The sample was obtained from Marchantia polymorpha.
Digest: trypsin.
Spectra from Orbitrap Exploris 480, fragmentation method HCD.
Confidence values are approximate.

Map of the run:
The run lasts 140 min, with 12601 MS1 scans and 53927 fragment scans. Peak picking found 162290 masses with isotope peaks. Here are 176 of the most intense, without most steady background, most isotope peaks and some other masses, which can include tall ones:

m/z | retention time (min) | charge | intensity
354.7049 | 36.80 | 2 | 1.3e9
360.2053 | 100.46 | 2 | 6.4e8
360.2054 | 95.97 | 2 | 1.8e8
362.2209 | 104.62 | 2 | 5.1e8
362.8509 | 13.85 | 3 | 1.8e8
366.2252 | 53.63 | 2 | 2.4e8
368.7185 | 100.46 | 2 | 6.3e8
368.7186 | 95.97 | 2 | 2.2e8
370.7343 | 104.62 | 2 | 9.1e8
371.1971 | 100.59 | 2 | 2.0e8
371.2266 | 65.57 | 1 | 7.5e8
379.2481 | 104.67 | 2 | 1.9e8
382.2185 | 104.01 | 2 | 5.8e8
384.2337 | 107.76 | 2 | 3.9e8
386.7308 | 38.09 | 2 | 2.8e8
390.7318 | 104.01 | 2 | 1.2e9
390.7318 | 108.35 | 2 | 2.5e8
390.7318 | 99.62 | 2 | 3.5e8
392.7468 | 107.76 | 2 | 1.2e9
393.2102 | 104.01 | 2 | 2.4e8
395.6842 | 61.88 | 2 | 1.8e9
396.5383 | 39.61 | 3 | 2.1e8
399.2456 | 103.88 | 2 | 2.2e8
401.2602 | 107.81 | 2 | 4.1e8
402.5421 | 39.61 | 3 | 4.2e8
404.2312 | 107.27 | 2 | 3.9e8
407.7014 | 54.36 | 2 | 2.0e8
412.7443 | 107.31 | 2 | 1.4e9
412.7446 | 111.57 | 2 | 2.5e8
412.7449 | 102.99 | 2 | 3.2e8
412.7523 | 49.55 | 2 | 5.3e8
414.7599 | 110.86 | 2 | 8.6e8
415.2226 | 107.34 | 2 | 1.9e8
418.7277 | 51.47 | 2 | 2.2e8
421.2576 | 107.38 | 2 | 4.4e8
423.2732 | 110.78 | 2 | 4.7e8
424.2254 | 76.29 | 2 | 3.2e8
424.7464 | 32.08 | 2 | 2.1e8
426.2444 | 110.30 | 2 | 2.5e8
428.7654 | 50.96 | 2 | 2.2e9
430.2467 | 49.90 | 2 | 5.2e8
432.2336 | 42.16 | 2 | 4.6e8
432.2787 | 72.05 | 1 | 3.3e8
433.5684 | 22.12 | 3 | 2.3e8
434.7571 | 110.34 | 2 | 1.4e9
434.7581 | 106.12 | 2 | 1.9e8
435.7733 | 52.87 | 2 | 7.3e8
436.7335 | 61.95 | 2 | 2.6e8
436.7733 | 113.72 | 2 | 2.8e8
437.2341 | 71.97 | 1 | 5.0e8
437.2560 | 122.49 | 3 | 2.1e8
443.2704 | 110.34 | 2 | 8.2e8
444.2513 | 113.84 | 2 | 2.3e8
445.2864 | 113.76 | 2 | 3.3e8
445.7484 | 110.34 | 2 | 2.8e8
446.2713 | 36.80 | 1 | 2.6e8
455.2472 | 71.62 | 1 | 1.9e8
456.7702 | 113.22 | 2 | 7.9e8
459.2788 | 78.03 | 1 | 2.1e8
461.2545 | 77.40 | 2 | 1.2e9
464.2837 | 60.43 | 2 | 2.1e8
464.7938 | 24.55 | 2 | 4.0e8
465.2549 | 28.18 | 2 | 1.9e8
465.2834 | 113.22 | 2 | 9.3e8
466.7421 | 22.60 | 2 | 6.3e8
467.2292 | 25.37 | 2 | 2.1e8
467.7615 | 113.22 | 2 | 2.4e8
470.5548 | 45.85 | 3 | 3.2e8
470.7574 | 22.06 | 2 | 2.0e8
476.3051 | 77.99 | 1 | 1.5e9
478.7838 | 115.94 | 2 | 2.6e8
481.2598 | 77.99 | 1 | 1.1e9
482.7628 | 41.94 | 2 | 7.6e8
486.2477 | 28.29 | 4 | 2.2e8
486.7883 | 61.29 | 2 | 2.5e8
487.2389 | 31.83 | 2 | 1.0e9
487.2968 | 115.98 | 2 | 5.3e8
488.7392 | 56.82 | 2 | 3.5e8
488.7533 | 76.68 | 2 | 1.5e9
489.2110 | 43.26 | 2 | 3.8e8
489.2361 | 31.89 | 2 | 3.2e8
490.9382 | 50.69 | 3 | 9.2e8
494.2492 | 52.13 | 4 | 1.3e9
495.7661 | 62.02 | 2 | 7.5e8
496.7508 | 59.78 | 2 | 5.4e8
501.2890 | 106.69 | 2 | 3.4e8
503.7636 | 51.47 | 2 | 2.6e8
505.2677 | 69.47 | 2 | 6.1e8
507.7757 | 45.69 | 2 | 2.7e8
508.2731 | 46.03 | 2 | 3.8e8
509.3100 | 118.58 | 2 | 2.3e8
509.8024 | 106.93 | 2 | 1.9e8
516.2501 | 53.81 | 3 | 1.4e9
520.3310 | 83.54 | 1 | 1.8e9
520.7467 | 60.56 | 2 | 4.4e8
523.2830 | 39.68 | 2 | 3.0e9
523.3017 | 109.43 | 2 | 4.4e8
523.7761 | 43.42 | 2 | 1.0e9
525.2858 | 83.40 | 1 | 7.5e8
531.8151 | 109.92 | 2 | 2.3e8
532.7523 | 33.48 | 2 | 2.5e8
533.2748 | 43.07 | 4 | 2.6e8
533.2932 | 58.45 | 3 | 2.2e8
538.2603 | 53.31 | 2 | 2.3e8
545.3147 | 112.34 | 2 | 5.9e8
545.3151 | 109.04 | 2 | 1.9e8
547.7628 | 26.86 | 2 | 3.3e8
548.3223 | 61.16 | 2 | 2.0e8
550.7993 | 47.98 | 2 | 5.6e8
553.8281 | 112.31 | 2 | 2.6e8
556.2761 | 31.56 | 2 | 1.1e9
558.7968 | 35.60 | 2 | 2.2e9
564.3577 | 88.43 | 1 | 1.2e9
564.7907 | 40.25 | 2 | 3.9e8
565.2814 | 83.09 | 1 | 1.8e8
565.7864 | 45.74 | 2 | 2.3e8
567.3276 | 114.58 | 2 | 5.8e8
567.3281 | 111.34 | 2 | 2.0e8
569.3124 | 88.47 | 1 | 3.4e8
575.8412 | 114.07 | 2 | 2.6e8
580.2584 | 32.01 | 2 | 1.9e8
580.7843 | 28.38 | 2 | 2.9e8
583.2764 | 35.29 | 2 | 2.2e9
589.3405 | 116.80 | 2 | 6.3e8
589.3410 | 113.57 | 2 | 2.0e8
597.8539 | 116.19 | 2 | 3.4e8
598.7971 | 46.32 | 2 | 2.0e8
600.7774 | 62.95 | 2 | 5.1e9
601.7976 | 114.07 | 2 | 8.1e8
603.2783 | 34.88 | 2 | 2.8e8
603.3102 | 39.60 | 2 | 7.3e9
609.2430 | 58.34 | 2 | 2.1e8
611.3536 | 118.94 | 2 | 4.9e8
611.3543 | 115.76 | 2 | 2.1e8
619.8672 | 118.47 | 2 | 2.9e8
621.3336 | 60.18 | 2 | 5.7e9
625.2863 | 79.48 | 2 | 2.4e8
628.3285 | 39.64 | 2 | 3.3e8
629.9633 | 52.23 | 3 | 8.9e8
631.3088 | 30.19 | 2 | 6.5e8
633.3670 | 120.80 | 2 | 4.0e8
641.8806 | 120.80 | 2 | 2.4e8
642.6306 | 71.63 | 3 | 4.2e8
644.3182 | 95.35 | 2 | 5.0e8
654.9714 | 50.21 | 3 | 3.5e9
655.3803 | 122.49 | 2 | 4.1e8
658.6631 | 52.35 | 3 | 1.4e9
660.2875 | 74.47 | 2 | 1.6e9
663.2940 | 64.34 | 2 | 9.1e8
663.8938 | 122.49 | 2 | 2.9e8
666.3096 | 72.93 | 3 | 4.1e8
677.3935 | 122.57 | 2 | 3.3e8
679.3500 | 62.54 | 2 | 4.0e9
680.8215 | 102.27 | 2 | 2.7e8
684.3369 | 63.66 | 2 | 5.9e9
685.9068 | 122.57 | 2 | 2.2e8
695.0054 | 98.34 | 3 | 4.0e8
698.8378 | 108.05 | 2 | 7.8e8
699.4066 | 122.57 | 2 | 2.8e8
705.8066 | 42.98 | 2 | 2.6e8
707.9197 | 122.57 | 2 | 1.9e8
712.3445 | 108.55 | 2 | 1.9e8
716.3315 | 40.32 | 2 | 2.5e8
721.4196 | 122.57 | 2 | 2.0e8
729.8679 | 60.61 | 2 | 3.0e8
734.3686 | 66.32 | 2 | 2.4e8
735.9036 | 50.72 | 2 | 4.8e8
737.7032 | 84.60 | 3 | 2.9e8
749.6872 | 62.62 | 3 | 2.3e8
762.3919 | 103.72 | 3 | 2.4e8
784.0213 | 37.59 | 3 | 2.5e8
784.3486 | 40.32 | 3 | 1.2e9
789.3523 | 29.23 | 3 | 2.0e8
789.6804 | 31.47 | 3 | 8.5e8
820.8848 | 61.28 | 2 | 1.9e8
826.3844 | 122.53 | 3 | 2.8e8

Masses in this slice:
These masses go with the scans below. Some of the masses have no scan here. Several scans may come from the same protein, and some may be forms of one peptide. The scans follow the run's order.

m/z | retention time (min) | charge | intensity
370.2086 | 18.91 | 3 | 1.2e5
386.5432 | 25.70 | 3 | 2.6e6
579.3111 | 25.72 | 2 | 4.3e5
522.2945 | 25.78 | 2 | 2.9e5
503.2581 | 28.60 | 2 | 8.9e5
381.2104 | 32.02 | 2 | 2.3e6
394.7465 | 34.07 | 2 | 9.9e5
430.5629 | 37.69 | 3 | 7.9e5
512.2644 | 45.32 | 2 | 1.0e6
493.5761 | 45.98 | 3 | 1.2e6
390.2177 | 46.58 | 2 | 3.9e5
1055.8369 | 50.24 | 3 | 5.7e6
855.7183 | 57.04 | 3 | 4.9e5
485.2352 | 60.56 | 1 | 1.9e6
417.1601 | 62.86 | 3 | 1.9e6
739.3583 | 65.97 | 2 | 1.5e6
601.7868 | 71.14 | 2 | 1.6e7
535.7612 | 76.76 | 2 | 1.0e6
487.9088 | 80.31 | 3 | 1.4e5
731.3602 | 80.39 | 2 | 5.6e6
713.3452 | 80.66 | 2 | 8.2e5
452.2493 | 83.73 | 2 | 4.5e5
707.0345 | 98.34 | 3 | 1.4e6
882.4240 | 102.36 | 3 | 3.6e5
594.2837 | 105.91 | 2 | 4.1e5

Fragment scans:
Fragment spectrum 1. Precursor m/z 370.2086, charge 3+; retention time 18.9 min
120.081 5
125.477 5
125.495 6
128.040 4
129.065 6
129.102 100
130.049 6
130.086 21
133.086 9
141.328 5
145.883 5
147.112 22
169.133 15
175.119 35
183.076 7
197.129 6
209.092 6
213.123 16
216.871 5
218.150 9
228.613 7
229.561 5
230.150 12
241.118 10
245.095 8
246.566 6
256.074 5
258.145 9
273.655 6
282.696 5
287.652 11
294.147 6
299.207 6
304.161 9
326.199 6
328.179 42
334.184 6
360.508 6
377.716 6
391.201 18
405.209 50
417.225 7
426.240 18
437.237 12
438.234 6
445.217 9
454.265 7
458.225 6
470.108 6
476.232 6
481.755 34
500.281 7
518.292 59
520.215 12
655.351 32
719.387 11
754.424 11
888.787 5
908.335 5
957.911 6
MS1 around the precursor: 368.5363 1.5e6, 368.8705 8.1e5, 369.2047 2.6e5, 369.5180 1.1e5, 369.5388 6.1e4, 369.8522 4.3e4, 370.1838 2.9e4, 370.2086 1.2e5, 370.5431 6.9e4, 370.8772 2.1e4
Peaks accounted for:
int PV-CO: 169.133
y1: 175.119
int PV: 197.129
a2: 230.150
b2-NH3: 241.118
b2: 258.145
b5-NH3++: 287.652
y2: 304.161
y5++: 328.179
y6++: 377.716
y3: 405.209
y7++: 426.240
b4-NH3: 437.237
b4: 454.265
y8-H2O++: 481.755
y4-H2O: 500.281
y4: 518.292
y5: 655.351
y6: 754.424
Matches:
1. KEPVHLTER: 0.99

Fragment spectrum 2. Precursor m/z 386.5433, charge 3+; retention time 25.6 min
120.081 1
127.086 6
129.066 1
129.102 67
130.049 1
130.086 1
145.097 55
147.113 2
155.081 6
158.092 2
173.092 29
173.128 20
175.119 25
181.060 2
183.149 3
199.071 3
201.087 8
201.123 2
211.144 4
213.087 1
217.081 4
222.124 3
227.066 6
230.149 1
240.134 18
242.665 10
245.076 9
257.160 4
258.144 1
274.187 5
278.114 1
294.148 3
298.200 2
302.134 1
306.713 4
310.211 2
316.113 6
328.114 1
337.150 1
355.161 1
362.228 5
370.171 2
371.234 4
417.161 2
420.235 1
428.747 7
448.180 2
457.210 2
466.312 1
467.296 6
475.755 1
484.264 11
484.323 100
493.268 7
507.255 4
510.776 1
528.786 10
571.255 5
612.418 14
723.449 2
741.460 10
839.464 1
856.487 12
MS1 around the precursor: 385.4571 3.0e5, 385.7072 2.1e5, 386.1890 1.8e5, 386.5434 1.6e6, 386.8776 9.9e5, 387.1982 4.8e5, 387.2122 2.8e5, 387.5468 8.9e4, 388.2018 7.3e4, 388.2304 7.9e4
Peaks accounted for:
a2: 145.097
b2-H2O: 155.081
y1-NH3: 158.092
b2: 173.092
y1: 175.119
int PL-CO: 183.149
int AE: 201.087
int PL: 211.144
int ED-CO: 217.081
int ED-H2O: 227.066
int EK-CO: 230.149
int EK-H2O: 240.134
y4++: 242.665
int ED: 245.076
y2-NH3: 257.160
int EK: 258.144
y2: 274.187
y5-NH3++: 298.200
b3: 302.134
y5++: 306.713
int PLV: 310.211
int AED: 316.113
y6-H2O++: 362.228
y6++: 371.234
b4: 417.161
y7-NH3++: 420.235
y7++: 428.747
y4-H2O: 466.312
y4-NH3: 467.296
y8-H2O++: 484.264
y4: 484.323
y8++: 493.268
y9++: 528.786
y5: 612.418
y6-H2O: 723.449
y6: 741.460
y7-NH3: 839.464
y7: 856.487
Matches:
1. TAEDEKPLVR: 0.99

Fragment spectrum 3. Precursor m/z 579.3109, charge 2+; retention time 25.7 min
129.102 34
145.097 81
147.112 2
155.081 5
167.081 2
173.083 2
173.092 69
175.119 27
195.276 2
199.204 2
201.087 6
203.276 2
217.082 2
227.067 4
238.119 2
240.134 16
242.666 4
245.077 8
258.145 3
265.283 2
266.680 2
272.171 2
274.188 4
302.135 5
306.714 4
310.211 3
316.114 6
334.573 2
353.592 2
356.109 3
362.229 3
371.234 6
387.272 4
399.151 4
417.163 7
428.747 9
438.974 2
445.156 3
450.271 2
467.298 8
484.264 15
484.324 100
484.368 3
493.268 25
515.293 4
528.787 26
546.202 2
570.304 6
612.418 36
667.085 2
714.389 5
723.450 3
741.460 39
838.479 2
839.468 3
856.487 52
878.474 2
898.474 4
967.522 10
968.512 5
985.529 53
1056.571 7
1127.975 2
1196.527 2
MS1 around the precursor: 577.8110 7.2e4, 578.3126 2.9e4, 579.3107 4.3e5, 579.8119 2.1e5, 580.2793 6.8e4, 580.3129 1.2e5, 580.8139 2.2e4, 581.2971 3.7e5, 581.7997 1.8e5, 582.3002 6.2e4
Same neutral mass as scan 2, in a different charge state and at about the same time. Recurring here: that scan's y5, y5++, y6, y6++, y7, y7++, y8++ and y9++.
Peaks accounted for:
a2: 145.097
b2-H2O: 155.081
b2: 173.092
y1: 175.119
int AE: 201.087
int ED-CO: 217.082
int ED-H2O: 227.067
int EK-H2O: 240.134
int ED: 245.077
int EK: 258.145
y2: 274.188
b3: 302.135
y5++: 306.714
int PLV: 310.211
int AED: 316.114
y6-H2O++: 362.229
y6++: 371.234
y3: 387.272
b4-H2O: 399.151
b4: 417.163
y7++: 428.747
int AEDE: 445.156
y4-NH3: 467.298
y8-H2O++: 484.264
y4: 484.324
y8++: 493.268
y9++: 528.787
b5: 546.202
p-H2O++: 570.304
y5: 612.418
y6-H2O: 723.450
y6: 741.460
y7-H2O: 838.479
y7-NH3: 839.468
y7: 856.487
y8-H2O: 967.522
y8-NH3: 968.512
y8: 985.529
y9: 1056.571
Matches:
1. TAEDEKPLVR: 0.99

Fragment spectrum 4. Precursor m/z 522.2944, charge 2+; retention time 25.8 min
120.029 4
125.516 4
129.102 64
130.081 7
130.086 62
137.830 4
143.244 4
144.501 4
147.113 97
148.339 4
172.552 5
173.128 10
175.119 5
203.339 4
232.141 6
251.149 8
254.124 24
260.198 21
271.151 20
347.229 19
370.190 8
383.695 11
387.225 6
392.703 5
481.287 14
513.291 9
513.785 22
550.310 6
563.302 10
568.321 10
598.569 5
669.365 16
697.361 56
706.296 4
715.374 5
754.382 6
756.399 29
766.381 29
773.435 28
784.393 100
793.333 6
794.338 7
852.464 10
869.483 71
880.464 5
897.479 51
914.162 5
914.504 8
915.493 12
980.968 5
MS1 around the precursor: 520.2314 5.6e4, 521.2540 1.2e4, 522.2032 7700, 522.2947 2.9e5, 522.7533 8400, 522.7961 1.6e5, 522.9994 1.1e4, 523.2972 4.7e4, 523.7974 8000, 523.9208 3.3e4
Peaks accounted for:
y1-H2O: 129.102
y1-NH3: 130.086
y1: 147.113
b4-H2O++: 232.141
b2-NH3: 254.124
y2: 260.198
b2: 271.151
y3: 347.229
b7-H2O++: 383.695
y7++: 387.225
b7++: 392.703
b4: 481.287
p-H2O++: 513.291
p-NH3++: 513.785
b5-H2O: 550.310
y5: 563.302
b5: 568.321
a6: 669.365
b6: 697.361
a7: 756.399
b7-H2O: 766.381
y7: 773.435
b7: 784.393
a8: 869.483
b8: 897.479
Matches:
1. NRPISESLK: 0.99

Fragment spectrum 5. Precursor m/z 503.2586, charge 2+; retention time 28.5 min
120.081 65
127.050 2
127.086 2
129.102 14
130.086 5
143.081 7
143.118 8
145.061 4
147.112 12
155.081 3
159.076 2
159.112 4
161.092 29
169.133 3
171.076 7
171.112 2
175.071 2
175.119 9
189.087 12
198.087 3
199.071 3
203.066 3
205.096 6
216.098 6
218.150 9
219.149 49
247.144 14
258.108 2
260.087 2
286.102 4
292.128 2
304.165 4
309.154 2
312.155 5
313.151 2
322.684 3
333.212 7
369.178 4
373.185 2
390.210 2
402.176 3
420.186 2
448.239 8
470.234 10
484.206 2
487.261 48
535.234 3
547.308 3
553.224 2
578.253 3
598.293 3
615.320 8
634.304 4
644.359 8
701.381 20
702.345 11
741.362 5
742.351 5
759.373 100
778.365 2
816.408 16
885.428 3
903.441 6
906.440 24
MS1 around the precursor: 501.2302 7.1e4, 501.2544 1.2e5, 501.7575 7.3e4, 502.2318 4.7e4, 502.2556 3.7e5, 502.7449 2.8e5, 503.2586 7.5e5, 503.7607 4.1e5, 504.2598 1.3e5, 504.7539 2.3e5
Peaks accounted for:
imm. F: 120.081
int GS-H2O: 127.050
int GS: 145.061
y1: 175.119
int SQ-H2O: 198.087
int FG: 205.096
int SQ: 216.098
a2: 219.149
b2: 247.144
int FGS: 292.128
b3: 304.165
int SQP: 313.151
b4-H2O: 373.185
y3: 390.210
int FGSQ: 420.186
y4-NH3: 470.234
y4: 487.261
b6-H2O: 598.293
y5: 615.320
y6: 702.345
y7-H2O: 741.362
y7-NH3: 742.351
y7: 759.373
y8: 906.440
Matches:
1. VFGSQPSQR: 0.99
Probably mixed in: TSDGPVDSVK, charge 2, m/z 502.75; its peaks: y1 147.112, b2 189.087, y3 333.212, y4 448.239, y5 547.308, y6 644.359, y7 701.381, y8 816.408, y9 903.441

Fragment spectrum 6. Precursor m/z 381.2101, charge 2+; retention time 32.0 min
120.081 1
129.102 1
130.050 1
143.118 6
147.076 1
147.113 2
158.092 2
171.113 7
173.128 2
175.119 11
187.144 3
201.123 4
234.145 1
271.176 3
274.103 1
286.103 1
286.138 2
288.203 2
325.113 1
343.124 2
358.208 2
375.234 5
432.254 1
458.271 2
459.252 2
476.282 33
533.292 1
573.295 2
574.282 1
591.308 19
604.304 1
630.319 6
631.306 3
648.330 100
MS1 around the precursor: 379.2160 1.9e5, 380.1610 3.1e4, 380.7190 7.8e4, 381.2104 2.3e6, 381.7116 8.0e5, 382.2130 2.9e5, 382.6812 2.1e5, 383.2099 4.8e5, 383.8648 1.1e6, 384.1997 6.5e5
Peaks accounted for:
a2: 143.118
y1-NH3: 158.092
b2: 171.113
int SL-CO: 173.128
y1: 175.119
int SL: 201.123
y2-NH3: 271.176
int GDT: 274.103
b3: 286.138
y2: 288.203
y3-NH3: 358.208
y3: 375.234
y4-H2O: 458.271
y4-NH3: 459.252
y4: 476.282
y5-H2O: 573.295
y5-NH3: 574.282
y5: 591.308
y6-H2O: 630.319
y6-NH3: 631.306
y6: 648.330
Matches:
1. IGDTSLR: 0.99

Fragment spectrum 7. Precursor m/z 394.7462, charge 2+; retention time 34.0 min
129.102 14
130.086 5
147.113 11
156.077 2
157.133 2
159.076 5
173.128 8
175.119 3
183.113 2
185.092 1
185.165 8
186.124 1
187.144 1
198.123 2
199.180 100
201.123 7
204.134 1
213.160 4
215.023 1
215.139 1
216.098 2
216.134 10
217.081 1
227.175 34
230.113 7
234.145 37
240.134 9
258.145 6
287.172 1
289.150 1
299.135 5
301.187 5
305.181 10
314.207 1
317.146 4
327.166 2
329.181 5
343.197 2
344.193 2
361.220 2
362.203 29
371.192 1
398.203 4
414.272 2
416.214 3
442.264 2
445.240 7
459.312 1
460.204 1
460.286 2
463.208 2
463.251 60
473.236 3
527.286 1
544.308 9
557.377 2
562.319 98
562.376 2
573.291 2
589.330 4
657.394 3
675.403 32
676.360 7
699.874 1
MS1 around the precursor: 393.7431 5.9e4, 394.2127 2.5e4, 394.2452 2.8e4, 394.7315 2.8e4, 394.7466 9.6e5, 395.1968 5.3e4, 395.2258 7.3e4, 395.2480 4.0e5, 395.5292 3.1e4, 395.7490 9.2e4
Peaks accounted for:
y1-H2O: 129.102
y1-NH3: 130.086
y1: 147.113
int TG: 159.076
int VT-CO: 173.128
int VT-H2O: 183.113
int LV-CO: 185.165
a2: 199.180
int VT: 201.123
int LV: 213.160
int GAS: 216.098
y2-H2O: 216.134
b2: 227.175
int TGA: 230.113
y2: 234.145
int VTG-H2O: 240.134
int VTG: 258.145
y3-H2O: 287.172
y3: 305.181
int LVT: 314.207
int TGAS: 317.146
int VTGA: 329.181
y4-H2O: 344.193
y4: 362.203
y5-H2O: 445.240
y5: 463.251
y6-H2O: 544.308
y6: 562.319
y7-H2O: 657.394
y7: 675.403
Matches:
1. LLVTGASK: 0.99

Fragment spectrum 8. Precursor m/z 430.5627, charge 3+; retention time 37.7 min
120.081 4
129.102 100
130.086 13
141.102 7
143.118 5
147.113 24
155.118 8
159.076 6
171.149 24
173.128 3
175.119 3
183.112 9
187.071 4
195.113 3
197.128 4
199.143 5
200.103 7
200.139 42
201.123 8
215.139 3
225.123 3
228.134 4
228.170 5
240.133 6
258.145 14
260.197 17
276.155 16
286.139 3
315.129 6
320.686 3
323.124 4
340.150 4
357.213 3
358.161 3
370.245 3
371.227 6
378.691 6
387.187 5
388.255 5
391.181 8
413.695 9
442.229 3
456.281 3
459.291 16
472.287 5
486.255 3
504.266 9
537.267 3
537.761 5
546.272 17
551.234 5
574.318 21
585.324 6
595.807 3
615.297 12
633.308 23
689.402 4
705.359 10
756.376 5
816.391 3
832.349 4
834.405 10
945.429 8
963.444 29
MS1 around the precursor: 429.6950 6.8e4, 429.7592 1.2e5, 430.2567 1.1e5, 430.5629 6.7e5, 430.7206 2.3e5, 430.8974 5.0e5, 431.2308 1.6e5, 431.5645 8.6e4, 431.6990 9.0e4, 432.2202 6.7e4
Peaks accounted for:
y1-H2O: 129.102
y1-NH3: 130.086
y1: 147.113
b3-H2O++: 155.118
a2: 171.149
b2: 199.143
y2: 260.197
int DAQ: 315.129
int VKE: 357.213
y3-H2O: 370.245
y3-NH3: 371.227
int KEE: 387.187
y3: 388.255
b4: 456.281
y4: 459.291
int VKEE: 486.255
y9-H2O++: 537.267
y9-NH3++: 537.761
y9++: 546.272
y5: 574.318
b5: 585.324
y10++: 595.807
y6: 705.359
y7-H2O: 816.391
y7: 834.405
y8-H2O: 945.429
y8: 963.444
Matches:
1. VVKEEMDAQLK: 0.99

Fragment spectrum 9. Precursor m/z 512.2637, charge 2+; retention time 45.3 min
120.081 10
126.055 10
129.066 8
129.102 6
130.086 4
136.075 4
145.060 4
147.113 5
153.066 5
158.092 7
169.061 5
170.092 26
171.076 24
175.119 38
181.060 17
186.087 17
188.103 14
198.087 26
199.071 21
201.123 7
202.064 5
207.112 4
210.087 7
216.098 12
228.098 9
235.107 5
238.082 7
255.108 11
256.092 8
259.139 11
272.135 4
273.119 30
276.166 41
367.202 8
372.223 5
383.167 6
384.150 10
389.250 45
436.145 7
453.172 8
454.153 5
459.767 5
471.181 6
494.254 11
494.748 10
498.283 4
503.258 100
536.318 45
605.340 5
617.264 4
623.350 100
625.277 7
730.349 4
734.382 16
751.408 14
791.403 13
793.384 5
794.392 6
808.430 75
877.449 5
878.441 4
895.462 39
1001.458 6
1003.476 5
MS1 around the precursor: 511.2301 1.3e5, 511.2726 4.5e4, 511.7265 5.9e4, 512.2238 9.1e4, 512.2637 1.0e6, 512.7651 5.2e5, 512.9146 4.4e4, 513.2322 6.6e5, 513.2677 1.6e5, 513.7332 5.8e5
Peaks accounted for:
imm. F: 120.081
int SG: 145.060
y1-NH3: 158.092
y1: 175.119
int GQ: 186.087
a2: 188.103
b2-H2O: 198.087
b2-NH3: 199.071
int SF-CO: 207.112
b2: 216.098
int SF: 235.107
b3-H2O: 255.108
b3-NH3: 256.092
y2-NH3: 259.139
b3: 273.119
y2: 276.166
y6-H2O++: 367.202
y3-NH3: 372.223
b4-H2O: 383.167
b4-NH3: 384.150
y3: 389.250
b5-NH3: 471.181
p-H2O++: 503.258
y4: 536.318
y5-H2O: 605.340
b6-H2O: 617.264
y5: 623.350
b7-H2O: 730.349
y6-NH3: 734.382
y6: 751.408
y7-NH3: 791.403
y7: 808.430
y8-H2O: 877.449
y8-NH3: 878.441
y8: 895.462
Matches:
1. QSGQSFLTR: 0.99

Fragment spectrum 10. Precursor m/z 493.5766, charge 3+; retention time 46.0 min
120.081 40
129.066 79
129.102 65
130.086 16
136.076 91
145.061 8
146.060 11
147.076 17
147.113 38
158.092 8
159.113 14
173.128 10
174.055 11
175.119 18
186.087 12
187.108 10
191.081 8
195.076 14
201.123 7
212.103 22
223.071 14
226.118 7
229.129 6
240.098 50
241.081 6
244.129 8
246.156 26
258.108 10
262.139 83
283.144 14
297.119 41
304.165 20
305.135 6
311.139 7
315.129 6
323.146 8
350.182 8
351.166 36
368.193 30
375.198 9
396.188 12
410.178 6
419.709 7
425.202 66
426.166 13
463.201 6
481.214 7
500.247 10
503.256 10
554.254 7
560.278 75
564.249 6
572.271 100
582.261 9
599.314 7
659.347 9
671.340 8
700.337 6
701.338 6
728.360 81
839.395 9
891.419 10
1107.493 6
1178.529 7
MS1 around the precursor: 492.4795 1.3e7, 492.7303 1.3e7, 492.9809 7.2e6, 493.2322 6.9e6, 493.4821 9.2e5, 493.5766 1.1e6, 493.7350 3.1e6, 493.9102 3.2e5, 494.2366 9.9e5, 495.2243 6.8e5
Peaks accounted for:
y1-H2O: 129.102
y1-NH3: 130.086
imm. Y: 136.076
y1: 147.113
a2: 173.128
b2: 201.123
y3-NH3: 396.188
y4: 500.247
y9++: 554.254
y5: 599.314
y6: 728.360
y7: 891.419
y9: 1107.493
y10: 1178.529
Matches:
1. LSVASEYEVSHEK picked at isotope +1: 0.99

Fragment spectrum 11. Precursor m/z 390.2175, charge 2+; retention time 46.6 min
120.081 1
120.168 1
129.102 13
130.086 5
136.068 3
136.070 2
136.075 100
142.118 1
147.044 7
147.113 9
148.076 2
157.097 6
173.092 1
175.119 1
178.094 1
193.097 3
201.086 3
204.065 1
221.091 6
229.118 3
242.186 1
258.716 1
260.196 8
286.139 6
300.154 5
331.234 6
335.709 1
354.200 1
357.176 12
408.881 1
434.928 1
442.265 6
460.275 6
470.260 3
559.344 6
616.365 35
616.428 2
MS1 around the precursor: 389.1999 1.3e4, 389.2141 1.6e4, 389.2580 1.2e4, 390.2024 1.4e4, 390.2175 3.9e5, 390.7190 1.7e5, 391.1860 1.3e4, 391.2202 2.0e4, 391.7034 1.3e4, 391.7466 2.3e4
Peaks accounted for:
y1-H2O: 129.102
y1-NH3: 130.086
imm. Y: 136.075
y1: 147.113
int GV: 157.097
int EA-CO: 173.092
a2: 193.097
int EA: 201.086
b2: 221.091
int VE: 229.118
y2-H2O: 242.186
y2: 260.196
int GVE: 286.139
int VEA: 300.154
y3: 331.234
int GVEA: 357.176
y4-H2O: 442.265
y4: 460.275
y5: 559.344
y6: 616.365
Matches:
1. YGVEALK: 0.99

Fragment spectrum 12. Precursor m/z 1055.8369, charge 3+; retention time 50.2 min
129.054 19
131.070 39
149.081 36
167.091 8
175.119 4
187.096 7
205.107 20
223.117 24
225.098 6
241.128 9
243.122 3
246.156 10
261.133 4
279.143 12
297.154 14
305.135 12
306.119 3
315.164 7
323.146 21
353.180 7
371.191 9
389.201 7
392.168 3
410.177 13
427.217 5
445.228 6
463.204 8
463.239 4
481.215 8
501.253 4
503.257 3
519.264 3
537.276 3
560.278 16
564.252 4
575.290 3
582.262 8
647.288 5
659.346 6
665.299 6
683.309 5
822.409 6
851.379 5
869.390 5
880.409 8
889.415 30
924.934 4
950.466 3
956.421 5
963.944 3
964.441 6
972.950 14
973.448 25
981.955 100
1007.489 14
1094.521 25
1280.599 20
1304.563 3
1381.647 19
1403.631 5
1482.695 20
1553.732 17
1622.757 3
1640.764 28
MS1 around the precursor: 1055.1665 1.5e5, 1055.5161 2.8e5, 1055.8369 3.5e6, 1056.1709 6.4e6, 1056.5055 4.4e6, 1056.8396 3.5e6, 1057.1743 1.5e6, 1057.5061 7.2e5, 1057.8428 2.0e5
Peaks accounted for: no assignments
Matches: no reliable match

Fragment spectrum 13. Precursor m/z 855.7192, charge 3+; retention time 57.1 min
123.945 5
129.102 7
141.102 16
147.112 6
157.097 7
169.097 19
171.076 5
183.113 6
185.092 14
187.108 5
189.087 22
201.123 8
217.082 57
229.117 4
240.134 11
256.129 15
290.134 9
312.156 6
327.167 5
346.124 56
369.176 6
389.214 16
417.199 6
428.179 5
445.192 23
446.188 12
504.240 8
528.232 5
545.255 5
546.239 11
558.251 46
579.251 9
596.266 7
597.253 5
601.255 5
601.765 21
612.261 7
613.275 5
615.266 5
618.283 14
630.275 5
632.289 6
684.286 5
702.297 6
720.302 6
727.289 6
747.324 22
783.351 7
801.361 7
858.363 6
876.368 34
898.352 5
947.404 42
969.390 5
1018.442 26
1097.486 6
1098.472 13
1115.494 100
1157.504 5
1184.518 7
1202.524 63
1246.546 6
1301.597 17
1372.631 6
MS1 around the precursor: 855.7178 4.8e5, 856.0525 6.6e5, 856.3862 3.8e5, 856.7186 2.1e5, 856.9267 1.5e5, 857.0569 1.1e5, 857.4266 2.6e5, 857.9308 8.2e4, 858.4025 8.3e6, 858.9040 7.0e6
Peaks accounted for:
y1-H2O: 129.102
int PA-CO: 141.102
y1: 147.112
int VG: 157.097
int PA: 169.097
int SP: 185.092
int SV: 187.108
a2: 189.087
y2-NH3: 201.123
b2: 217.082
int EV: 229.117
int PAA: 240.134
int SPA: 256.129
int SPAA: 327.167
b3: 346.124
int PAAE: 369.176
y4: 389.214
a4: 417.199
b4: 445.192
y5: 504.240
b5-H2O: 528.232
b5: 546.239
y11++: 558.251
y6-NH3: 601.255
y12++: 601.765
int PAAEEN: 612.261
b6-H2O: 615.266
y6: 618.283
b7-H2O: 702.297
b7: 720.302
y7: 747.324
b8-H2O: 801.361
y8-H2O: 858.363
y8: 876.368
y9: 947.404
y10: 1018.442
y11-H2O: 1097.486
y11-NH3: 1098.472
y11: 1115.494
y12-H2O: 1184.518
y12: 1202.524
b13-H2O: 1246.546
y13: 1301.597
y14: 1372.631
Matches:
1. SEEVTSSVGDTTAVSPAAEENDGNAK: 0.99

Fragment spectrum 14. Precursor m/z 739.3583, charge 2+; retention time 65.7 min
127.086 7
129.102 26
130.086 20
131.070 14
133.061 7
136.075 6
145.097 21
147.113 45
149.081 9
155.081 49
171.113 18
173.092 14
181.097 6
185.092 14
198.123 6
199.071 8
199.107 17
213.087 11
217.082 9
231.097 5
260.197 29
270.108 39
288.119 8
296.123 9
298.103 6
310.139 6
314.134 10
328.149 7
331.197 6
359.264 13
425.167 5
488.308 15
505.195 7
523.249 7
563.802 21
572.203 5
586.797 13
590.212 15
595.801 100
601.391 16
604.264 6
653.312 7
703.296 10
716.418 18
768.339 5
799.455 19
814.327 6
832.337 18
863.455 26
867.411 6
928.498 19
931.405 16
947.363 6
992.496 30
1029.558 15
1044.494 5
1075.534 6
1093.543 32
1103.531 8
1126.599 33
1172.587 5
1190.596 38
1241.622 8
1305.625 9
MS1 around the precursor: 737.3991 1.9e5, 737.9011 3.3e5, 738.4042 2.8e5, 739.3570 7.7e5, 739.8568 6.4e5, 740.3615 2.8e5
Peaks accounted for:
y1-H2O: 129.102
y1-NH3: 130.086
a2: 145.097
y1: 147.113
b2-H2O: 155.081
int PT-CO: 171.113
b2: 173.092
int PT-H2O: 181.097
int DP-CO: 185.092
int TD-H2O: 199.071
int PT: 199.107
int DP: 213.087
int TD: 217.082
int TE: 231.097
y2: 260.197
b3-H2O: 270.108
b3: 288.119
int TDP-H2O: 296.123
int PTE-H2O: 310.139
int TDP: 314.134
int PTE: 328.149
y3: 359.264
y4: 488.308
int EM[Oxidation]DI: 505.195
y10-CH4SO++: 563.802
y10-H2O++: 586.797
int PTEM[Oxidation]D: 590.212
y10++: 595.801
y5: 601.391
y11++: 653.312
int PTEM[Oxidation]DI: 703.296
y6: 716.418
y7-CH4SO: 799.455
y7: 863.455
y8-CH4SO: 928.498
y8: 992.496
y9-H2O: 1075.534
y9: 1093.543
y10-CH4SO: 1126.599
y10-H2O: 1172.587
y10: 1190.596
y11-CH4SO: 1241.622
y11: 1305.625
Matches:
1. ATDPTEM[Oxidation]DIEVIK: 0.99

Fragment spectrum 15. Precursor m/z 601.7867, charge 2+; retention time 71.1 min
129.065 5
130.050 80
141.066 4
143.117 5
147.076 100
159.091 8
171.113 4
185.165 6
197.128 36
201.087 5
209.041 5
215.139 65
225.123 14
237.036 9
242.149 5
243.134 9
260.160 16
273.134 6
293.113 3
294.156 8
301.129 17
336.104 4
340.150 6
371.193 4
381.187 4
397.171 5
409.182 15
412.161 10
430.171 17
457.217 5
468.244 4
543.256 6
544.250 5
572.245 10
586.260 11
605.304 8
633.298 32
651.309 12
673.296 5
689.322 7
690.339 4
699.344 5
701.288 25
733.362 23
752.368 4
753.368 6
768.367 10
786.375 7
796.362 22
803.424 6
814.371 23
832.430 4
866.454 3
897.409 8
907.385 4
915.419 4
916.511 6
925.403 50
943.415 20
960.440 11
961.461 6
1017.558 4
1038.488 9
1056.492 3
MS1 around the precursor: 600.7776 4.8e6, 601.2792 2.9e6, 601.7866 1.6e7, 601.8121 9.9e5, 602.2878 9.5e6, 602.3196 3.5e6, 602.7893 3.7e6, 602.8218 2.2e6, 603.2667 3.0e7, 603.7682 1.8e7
Peaks accounted for:
y1-H2O: 129.065
y1-NH3: 130.050
y1: 147.076
a2: 215.139
b2-H2O: 225.123
y2-H2O: 242.149
b2: 243.134
y2: 260.160
int HY-CO: 273.134
int YE: 293.113
int GVH: 294.156
int HY: 301.129
b3-H2O: 340.150
y3-H2O: 371.193
b4-H2O: 397.171
int DGVH: 409.182
int HYE-H2O: 412.161
int HYE: 430.171
int GVHY: 457.217
int HYEL: 543.256
b6-H2O: 633.298
b6: 651.309
y5: 689.322
a7: 786.375
b7-H2O: 796.362
b7: 814.371
a8: 915.419
b8-H2O: 925.403
b8: 943.415
y8: 960.440
b9-H2O: 1038.488
b9: 1056.492
Matches:
1. ELDGVHYELQ: 0.99

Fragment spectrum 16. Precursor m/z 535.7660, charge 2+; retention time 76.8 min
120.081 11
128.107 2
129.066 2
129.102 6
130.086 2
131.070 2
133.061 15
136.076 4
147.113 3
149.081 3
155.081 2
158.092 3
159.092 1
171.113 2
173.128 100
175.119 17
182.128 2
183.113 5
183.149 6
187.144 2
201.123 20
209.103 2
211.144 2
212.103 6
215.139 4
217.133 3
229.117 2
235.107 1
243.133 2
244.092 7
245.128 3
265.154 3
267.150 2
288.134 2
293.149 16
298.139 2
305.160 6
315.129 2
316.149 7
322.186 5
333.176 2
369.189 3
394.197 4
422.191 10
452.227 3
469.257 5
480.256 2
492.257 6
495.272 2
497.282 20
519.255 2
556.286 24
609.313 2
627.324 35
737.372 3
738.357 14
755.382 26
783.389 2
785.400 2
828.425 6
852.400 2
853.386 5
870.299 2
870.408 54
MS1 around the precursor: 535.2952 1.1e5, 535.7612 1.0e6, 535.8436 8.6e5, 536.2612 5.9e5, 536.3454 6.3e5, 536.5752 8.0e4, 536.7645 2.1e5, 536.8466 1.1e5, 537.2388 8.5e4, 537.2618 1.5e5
Peaks accounted for:
imm. F: 120.081
y1-NH3: 158.092
a2: 173.128
y1: 175.119
b2-H2O: 183.113
b2: 201.123
int LD: 229.117
int SF: 235.107
int DQ: 244.092
b3-H2O: 298.139
y2-NH3: 305.160
int DQA: 315.129
b3: 316.149
y2: 322.186
y6-H2O++: 369.189
y3-NH3: 452.227
y3: 469.257
y4: 556.286
y5-H2O: 609.313
y5: 627.324
y6-H2O: 737.372
y6-NH3: 738.357
y6: 755.382
y7-H2O: 852.400
y7-NH3: 853.386
y7: 870.408
Matches:
1. SLDQASFFR: 0.99

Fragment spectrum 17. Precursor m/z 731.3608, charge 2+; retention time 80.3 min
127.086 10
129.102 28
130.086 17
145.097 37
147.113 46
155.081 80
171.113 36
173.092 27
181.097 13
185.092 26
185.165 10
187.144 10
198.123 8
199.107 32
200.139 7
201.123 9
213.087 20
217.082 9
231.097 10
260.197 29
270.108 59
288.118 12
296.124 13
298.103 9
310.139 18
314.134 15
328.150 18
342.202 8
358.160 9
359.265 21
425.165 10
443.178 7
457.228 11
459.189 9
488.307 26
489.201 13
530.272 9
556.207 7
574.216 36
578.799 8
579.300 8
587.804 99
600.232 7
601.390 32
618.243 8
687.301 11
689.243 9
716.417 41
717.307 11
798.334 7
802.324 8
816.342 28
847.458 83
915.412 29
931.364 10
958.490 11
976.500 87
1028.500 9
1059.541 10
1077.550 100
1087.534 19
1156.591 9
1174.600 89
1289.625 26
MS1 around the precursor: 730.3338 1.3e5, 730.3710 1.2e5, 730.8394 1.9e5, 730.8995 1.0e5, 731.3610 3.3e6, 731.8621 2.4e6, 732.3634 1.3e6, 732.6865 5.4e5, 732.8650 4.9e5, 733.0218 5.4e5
Against scan 14, this peptide measures about 15.99 Da lighter. Shared peaks include scan 14's b2, b3, y1, y2, y3, y4, y5 and y6. Shifted by that mass, divided by the ion's charge: scan 14's y7 to 847.458, y8 to 976.500, y9 to 1077.550, y10 to 1174.600, y10++ to 587.804.
Peaks accounted for:
y1-H2O: 129.102
y1-NH3: 130.086
a2: 145.097
y1: 147.113
b2-H2O: 155.081
int PT-CO: 171.113
b2: 173.092
int PT-H2O: 181.097
int DP-CO: 185.092
int PT: 199.107
int DP: 213.087
int TD: 217.082
int TE: 231.097
y2: 260.197
b3-H2O: 270.108
b3: 288.118
int TDP-H2O: 296.124
int PTE-H2O: 310.139
int TDP: 314.134
int PTE: 328.150
int IEV: 342.202
int DIE: 358.160
y3: 359.265
int DPTE: 443.178
int DIEV: 457.228
int PTEM: 459.189
y4: 488.307
int EMDI: 489.201
y9-H2O++: 530.272
int PTEMD: 574.216
y10-H2O++: 578.799
y10-H2O++ isotope: 579.300
y10++: 587.804
y5: 601.390
int PTEMDI: 687.301
y6: 716.417
y7: 847.458
y8-H2O: 958.490
y8: 976.500
y9-H2O: 1059.541
y9: 1077.550
y10-H2O: 1156.591
y10: 1174.600
y11: 1289.625
Matches:
1. ATDPTEMDIEVIK: 0.99

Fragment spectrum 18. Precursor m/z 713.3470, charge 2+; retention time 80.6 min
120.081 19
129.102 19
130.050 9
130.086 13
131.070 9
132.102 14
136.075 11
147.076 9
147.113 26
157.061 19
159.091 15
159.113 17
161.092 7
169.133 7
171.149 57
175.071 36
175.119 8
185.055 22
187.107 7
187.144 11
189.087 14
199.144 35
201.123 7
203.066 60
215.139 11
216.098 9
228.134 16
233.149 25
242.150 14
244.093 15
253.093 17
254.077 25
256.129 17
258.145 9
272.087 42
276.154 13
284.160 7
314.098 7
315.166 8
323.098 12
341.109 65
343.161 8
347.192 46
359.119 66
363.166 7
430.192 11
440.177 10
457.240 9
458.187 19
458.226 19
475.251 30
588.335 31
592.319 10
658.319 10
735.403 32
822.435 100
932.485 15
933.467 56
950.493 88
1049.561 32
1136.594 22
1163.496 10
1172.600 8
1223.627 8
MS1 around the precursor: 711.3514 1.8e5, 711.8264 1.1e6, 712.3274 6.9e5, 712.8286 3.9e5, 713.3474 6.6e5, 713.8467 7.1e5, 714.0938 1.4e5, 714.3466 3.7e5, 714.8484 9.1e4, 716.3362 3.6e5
Peaks accounted for:
imm. F: 120.081
y1-H2O: 129.102
y1-NH3: 130.086
y1: 147.113
int SV-CO: 159.113
a2: 175.071
b2-H2O: 185.055
int SV: 187.107
b2: 203.066
int QS: 216.098
int VQ: 228.134
int LQ: 242.150
y2-H2O: 258.145
b3-H2O: 272.087
y2: 276.154
int SVQ: 315.166
y3: 347.192
b4-H2O: 359.119
int QSF: 363.166
y4-H2O: 457.240
b5-H2O: 458.187
y4-NH3: 458.226
y4: 475.251
y5: 588.335
y6: 735.403
y7: 822.435
y8-H2O: 932.485
y8-NH3: 933.467
y8: 950.493
y9: 1049.561
y10: 1136.594
y11: 1223.627
Matches:
1. DSSSVQSFLQAEK: 0.99

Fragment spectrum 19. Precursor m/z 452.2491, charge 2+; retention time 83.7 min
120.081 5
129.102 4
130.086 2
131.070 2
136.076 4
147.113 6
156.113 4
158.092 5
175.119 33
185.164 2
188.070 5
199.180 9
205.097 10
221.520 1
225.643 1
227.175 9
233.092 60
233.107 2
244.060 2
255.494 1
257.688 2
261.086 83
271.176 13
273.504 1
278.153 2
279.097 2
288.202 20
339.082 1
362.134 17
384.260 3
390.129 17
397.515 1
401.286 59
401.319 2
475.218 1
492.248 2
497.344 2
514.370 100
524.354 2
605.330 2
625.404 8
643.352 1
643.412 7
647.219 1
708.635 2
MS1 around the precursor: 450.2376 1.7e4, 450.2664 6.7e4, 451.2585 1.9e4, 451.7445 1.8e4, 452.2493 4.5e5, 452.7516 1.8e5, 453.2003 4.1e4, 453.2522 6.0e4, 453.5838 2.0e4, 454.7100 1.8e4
Peaks accounted for:
y1-NH3: 158.092
y1: 175.119
int LL-CO: 199.180
int LL: 227.175
a2: 233.092
y4++: 257.688
b2: 261.086
y2-NH3: 271.176
y2: 288.202
a3: 362.134
y3-NH3: 384.260
b3: 390.129
y3: 401.286
y4-NH3: 497.344
y4: 514.370
y5-H2O: 625.404
y5: 643.412
Matches:
1. [Acetyl]-M[Oxidation]AELLLR: 0.99

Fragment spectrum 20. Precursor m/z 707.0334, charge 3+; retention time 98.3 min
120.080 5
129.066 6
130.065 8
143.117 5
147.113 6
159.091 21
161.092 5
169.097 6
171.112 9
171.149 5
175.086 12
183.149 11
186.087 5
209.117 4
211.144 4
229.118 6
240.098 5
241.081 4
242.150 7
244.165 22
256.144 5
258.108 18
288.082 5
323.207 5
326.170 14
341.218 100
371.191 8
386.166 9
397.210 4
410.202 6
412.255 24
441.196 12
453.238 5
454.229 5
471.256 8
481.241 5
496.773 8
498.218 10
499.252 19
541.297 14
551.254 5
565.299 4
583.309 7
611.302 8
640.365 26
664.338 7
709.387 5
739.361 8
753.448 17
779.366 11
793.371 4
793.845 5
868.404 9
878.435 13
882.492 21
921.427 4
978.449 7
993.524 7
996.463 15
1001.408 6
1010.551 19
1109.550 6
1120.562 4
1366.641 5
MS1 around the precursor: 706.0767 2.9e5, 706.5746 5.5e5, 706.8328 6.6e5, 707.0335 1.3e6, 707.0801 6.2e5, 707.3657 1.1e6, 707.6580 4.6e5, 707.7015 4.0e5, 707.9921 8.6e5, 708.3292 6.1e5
Peaks accounted for:
int GA: 129.066
a2: 143.117
y1: 147.113
int AP: 169.097
b2: 171.112
int PI-CO: 183.149
int PI: 211.144
int ID: 229.118
int QE-H2O: 240.098
b3: 242.150
y2: 244.165
int QE: 258.108
int DDG: 288.082
y3-H2O: 323.207
int PID: 326.170
y3: 341.218
b4: 371.191
int APID: 397.210
b5-H2O: 410.202
y4: 412.255
int PIDD: 441.196
a6: 471.256
b6-H2O: 481.241
y9-H2O++: 496.773
int PIDDG: 498.218
b6: 499.252
y5: 541.297
int PIDDGI: 611.302
y6: 640.365
b8: 709.387
y7: 753.448
y8: 882.492
b10-H2O: 921.427
b11-H2O: 978.449
y9-NH3: 993.524
b11: 996.463
y9: 1010.551
b12: 1109.550
b14: 1366.641
Matches:
1. LGAEGAPIDDGIQEIVEAPPK: 0.99

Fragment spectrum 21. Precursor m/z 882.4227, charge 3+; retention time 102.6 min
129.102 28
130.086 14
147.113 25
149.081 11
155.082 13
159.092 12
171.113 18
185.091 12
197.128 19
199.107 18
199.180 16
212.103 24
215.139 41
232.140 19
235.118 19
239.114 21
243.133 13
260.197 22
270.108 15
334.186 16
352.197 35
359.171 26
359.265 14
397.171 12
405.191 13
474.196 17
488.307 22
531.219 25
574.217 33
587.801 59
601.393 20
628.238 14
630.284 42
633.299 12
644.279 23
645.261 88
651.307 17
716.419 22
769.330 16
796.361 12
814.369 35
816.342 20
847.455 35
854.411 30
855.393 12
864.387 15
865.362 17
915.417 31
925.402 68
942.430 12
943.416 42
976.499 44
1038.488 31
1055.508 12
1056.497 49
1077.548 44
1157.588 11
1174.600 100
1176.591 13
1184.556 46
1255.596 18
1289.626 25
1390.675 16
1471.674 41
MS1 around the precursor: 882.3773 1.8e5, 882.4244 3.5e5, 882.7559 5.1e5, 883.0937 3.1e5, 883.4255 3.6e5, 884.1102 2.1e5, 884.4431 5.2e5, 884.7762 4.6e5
Against scan 17, the neutral mass is about 1183.54 Da heavier. Shared peaks include scan 17's y5, y6, y7, y8, y9, y10, y10++ and y11. Moved by the same mass: scan 17's b3 to 1471.674 (b13 here).
Peaks accounted for:
y1-H2O: 129.102
y1-NH3: 130.086
y1: 147.113
int PT-CO: 171.113
int PT: 199.107
a2: 215.139
b2: 243.133
y2: 260.197
y3: 359.265
b4-H2O: 397.171
y4: 488.307
int PTEMD: 574.217
y10++: 587.801
y5: 601.393
b6-H2O: 633.299
b6: 651.307
y6: 716.419
b7-H2O: 796.361
b7: 814.369
y7: 847.455
a8: 915.417
b8-H2O: 925.402
b8: 943.416
y8: 976.499
b9-H2O: 1038.488
b9: 1056.497
y9: 1077.548
y10: 1174.600
b10: 1184.556
b11: 1255.596
y11: 1289.626
y12: 1390.675
b13: 1471.674
Matches:
1. ELDGVHYELQATDPTEMDIEVIK: 0.99

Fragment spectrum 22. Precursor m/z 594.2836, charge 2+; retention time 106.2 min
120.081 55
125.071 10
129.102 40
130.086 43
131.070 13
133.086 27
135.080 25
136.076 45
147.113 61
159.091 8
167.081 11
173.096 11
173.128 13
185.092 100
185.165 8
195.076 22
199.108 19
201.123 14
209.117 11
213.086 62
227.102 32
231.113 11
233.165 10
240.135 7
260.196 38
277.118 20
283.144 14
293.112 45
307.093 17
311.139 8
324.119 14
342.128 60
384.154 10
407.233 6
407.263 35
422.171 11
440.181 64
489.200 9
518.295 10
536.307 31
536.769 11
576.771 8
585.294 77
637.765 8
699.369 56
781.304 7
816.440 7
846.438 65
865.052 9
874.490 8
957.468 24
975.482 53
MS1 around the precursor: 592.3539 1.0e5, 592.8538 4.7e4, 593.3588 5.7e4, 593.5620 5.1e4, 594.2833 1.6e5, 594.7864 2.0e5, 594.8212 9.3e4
Peaks accounted for:
imm. F: 120.081
y1-H2O: 129.102
y1-NH3: 130.086
imm. Y: 136.076
y1: 147.113
a2: 185.092
b2-H2O: 195.076
int PE-CO: 199.108
b2: 213.086
int PE: 227.102
y2: 260.196
int EF: 277.118
int FY-CO: 283.144
int YE: 293.112
int FY: 311.139
b3-H2O: 324.119
b3: 342.128
y3: 407.263
int EFY-H2O: 422.171
int EFY: 440.181
b4: 489.200
y4-H2O: 518.295
y4: 536.307
y8++: 536.769
y5: 699.369
b6: 781.304
y6: 846.438
y7-H2O: 957.468
y7: 975.482
Matches:
1. DPEFYEFLK: 0.99

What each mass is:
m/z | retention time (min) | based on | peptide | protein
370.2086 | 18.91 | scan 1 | KEPVHLTER | C2 DOCK-type domain-containing protein (A0A2R6XDN5)
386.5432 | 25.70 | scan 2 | TAEDEKPLVR | glutamine--tRNA ligase (A0A176VVR5)
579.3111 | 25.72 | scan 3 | TAEDEKPLVR | glutamine--tRNA ligase (A0A176VVR5)
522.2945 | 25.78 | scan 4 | NRPISESLK | glutamine--tRNA ligase (A0A176VVR5)
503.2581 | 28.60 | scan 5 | VFGSQPSQR | VHS domain-containing protein (A0A176WGY4)
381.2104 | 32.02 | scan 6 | IGDTSLR | C2 DOCK-type domain-containing protein (A0A2R6XDN5)
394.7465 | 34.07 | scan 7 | LLVTGASK | BTB domain-containing protein (A0A176WCP3)
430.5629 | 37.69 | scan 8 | VVKEEMDAQLK | glutamine--tRNA ligase (A0A176VVR5)
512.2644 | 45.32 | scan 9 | QSGQSFLTR | BTB domain-containing protein (A0A176WCP3)
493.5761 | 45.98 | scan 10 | LSVASEYEVSHEK picked at isotope +1 | C2 DOCK-type domain-containing protein (A0A2R6XDN5)
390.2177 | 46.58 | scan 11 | YGVEALK | BTB domain-containing protein (A0A176WCP3)
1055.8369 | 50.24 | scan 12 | no label | -
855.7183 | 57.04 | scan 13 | SEEVTSSVGDTTAVSPAAEENDGNAK | glutamine--tRNA ligase (A0A176VVR5)
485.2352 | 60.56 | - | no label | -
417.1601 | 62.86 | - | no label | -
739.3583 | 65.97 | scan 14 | ATDPTEM[Oxidation]DIEVIK | ADF-H domain-containing protein (A0A176VEX0)
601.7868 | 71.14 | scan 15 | ELDGVHYELQ | ADF-H domain-containing protein (A0A176VEX0)
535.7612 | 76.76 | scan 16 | SLDQASFFR | BTB domain-containing protein (A0A176WCP3)
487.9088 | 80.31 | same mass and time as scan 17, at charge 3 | ATDPTEMDIEVIK | ADF-H domain-containing protein (A0A176VEX0)
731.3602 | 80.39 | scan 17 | ATDPTEMDIEVIK | ADF-H domain-containing protein (A0A176VEX0)
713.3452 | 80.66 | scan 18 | DSSSVQSFLQAEK | Nucleolar complex protein 2 homolog (A0A176WB25)
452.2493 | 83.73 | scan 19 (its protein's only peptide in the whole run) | [Acetyl]-M[Oxidation]AELLLR | Phosphoglycerate mutase (A0A176VTR8) (rests on one peptide)
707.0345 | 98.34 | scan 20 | LGAEGAPIDDGIQEIVEAPPK | Uncharacterized protein (A0A176VT72)
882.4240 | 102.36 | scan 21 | ELDGVHYELQATDPTEMDIEVIK | ADF-H domain-containing protein (A0A176VEX0)
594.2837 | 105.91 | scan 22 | DPEFYEFLK | Nucleolar complex protein 2 homolog (A0A176WB25)

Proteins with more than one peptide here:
- Scans 1, 6 and 10: 3 peptides of C2 DOCK-type domain-containing protein (MARPO_0021s0072, A0A2R6XDN5). These scans cover residues 107-119, 256-264 and 409-415 of its 1853 residues.
- Scans 2, 3, 4, 8 and 13: 4 peptides of glutamine--tRNA ligase (AXG93_1615s1570, A0A176VVR5). These scans cover residues 175-185, 192-201, 213-238 and 401-409 of its 809 residues.
- Scans 7, 9, 11 and 16: 4 peptides of BTB domain-containing protein (AXG93_773s1250, A0A176WCP3). These scans cover residues 23-31, 249-256, 309-315 and 360-368 of its 389 residues.
- Scans 14, 15, 17 and 21: 3 peptides of ADF-H domain-containing protein (AXG93_2727s1120, A0A176VEX0). These scans cover residues 170-192 of its 196 residues.
- Scans 18 and 22: 2 peptides of Nucleolar complex protein 2 homolog (AXG93_3233s1090, A0A176WB25). These scans cover residues 89-97 and 598-610 of its 816 residues.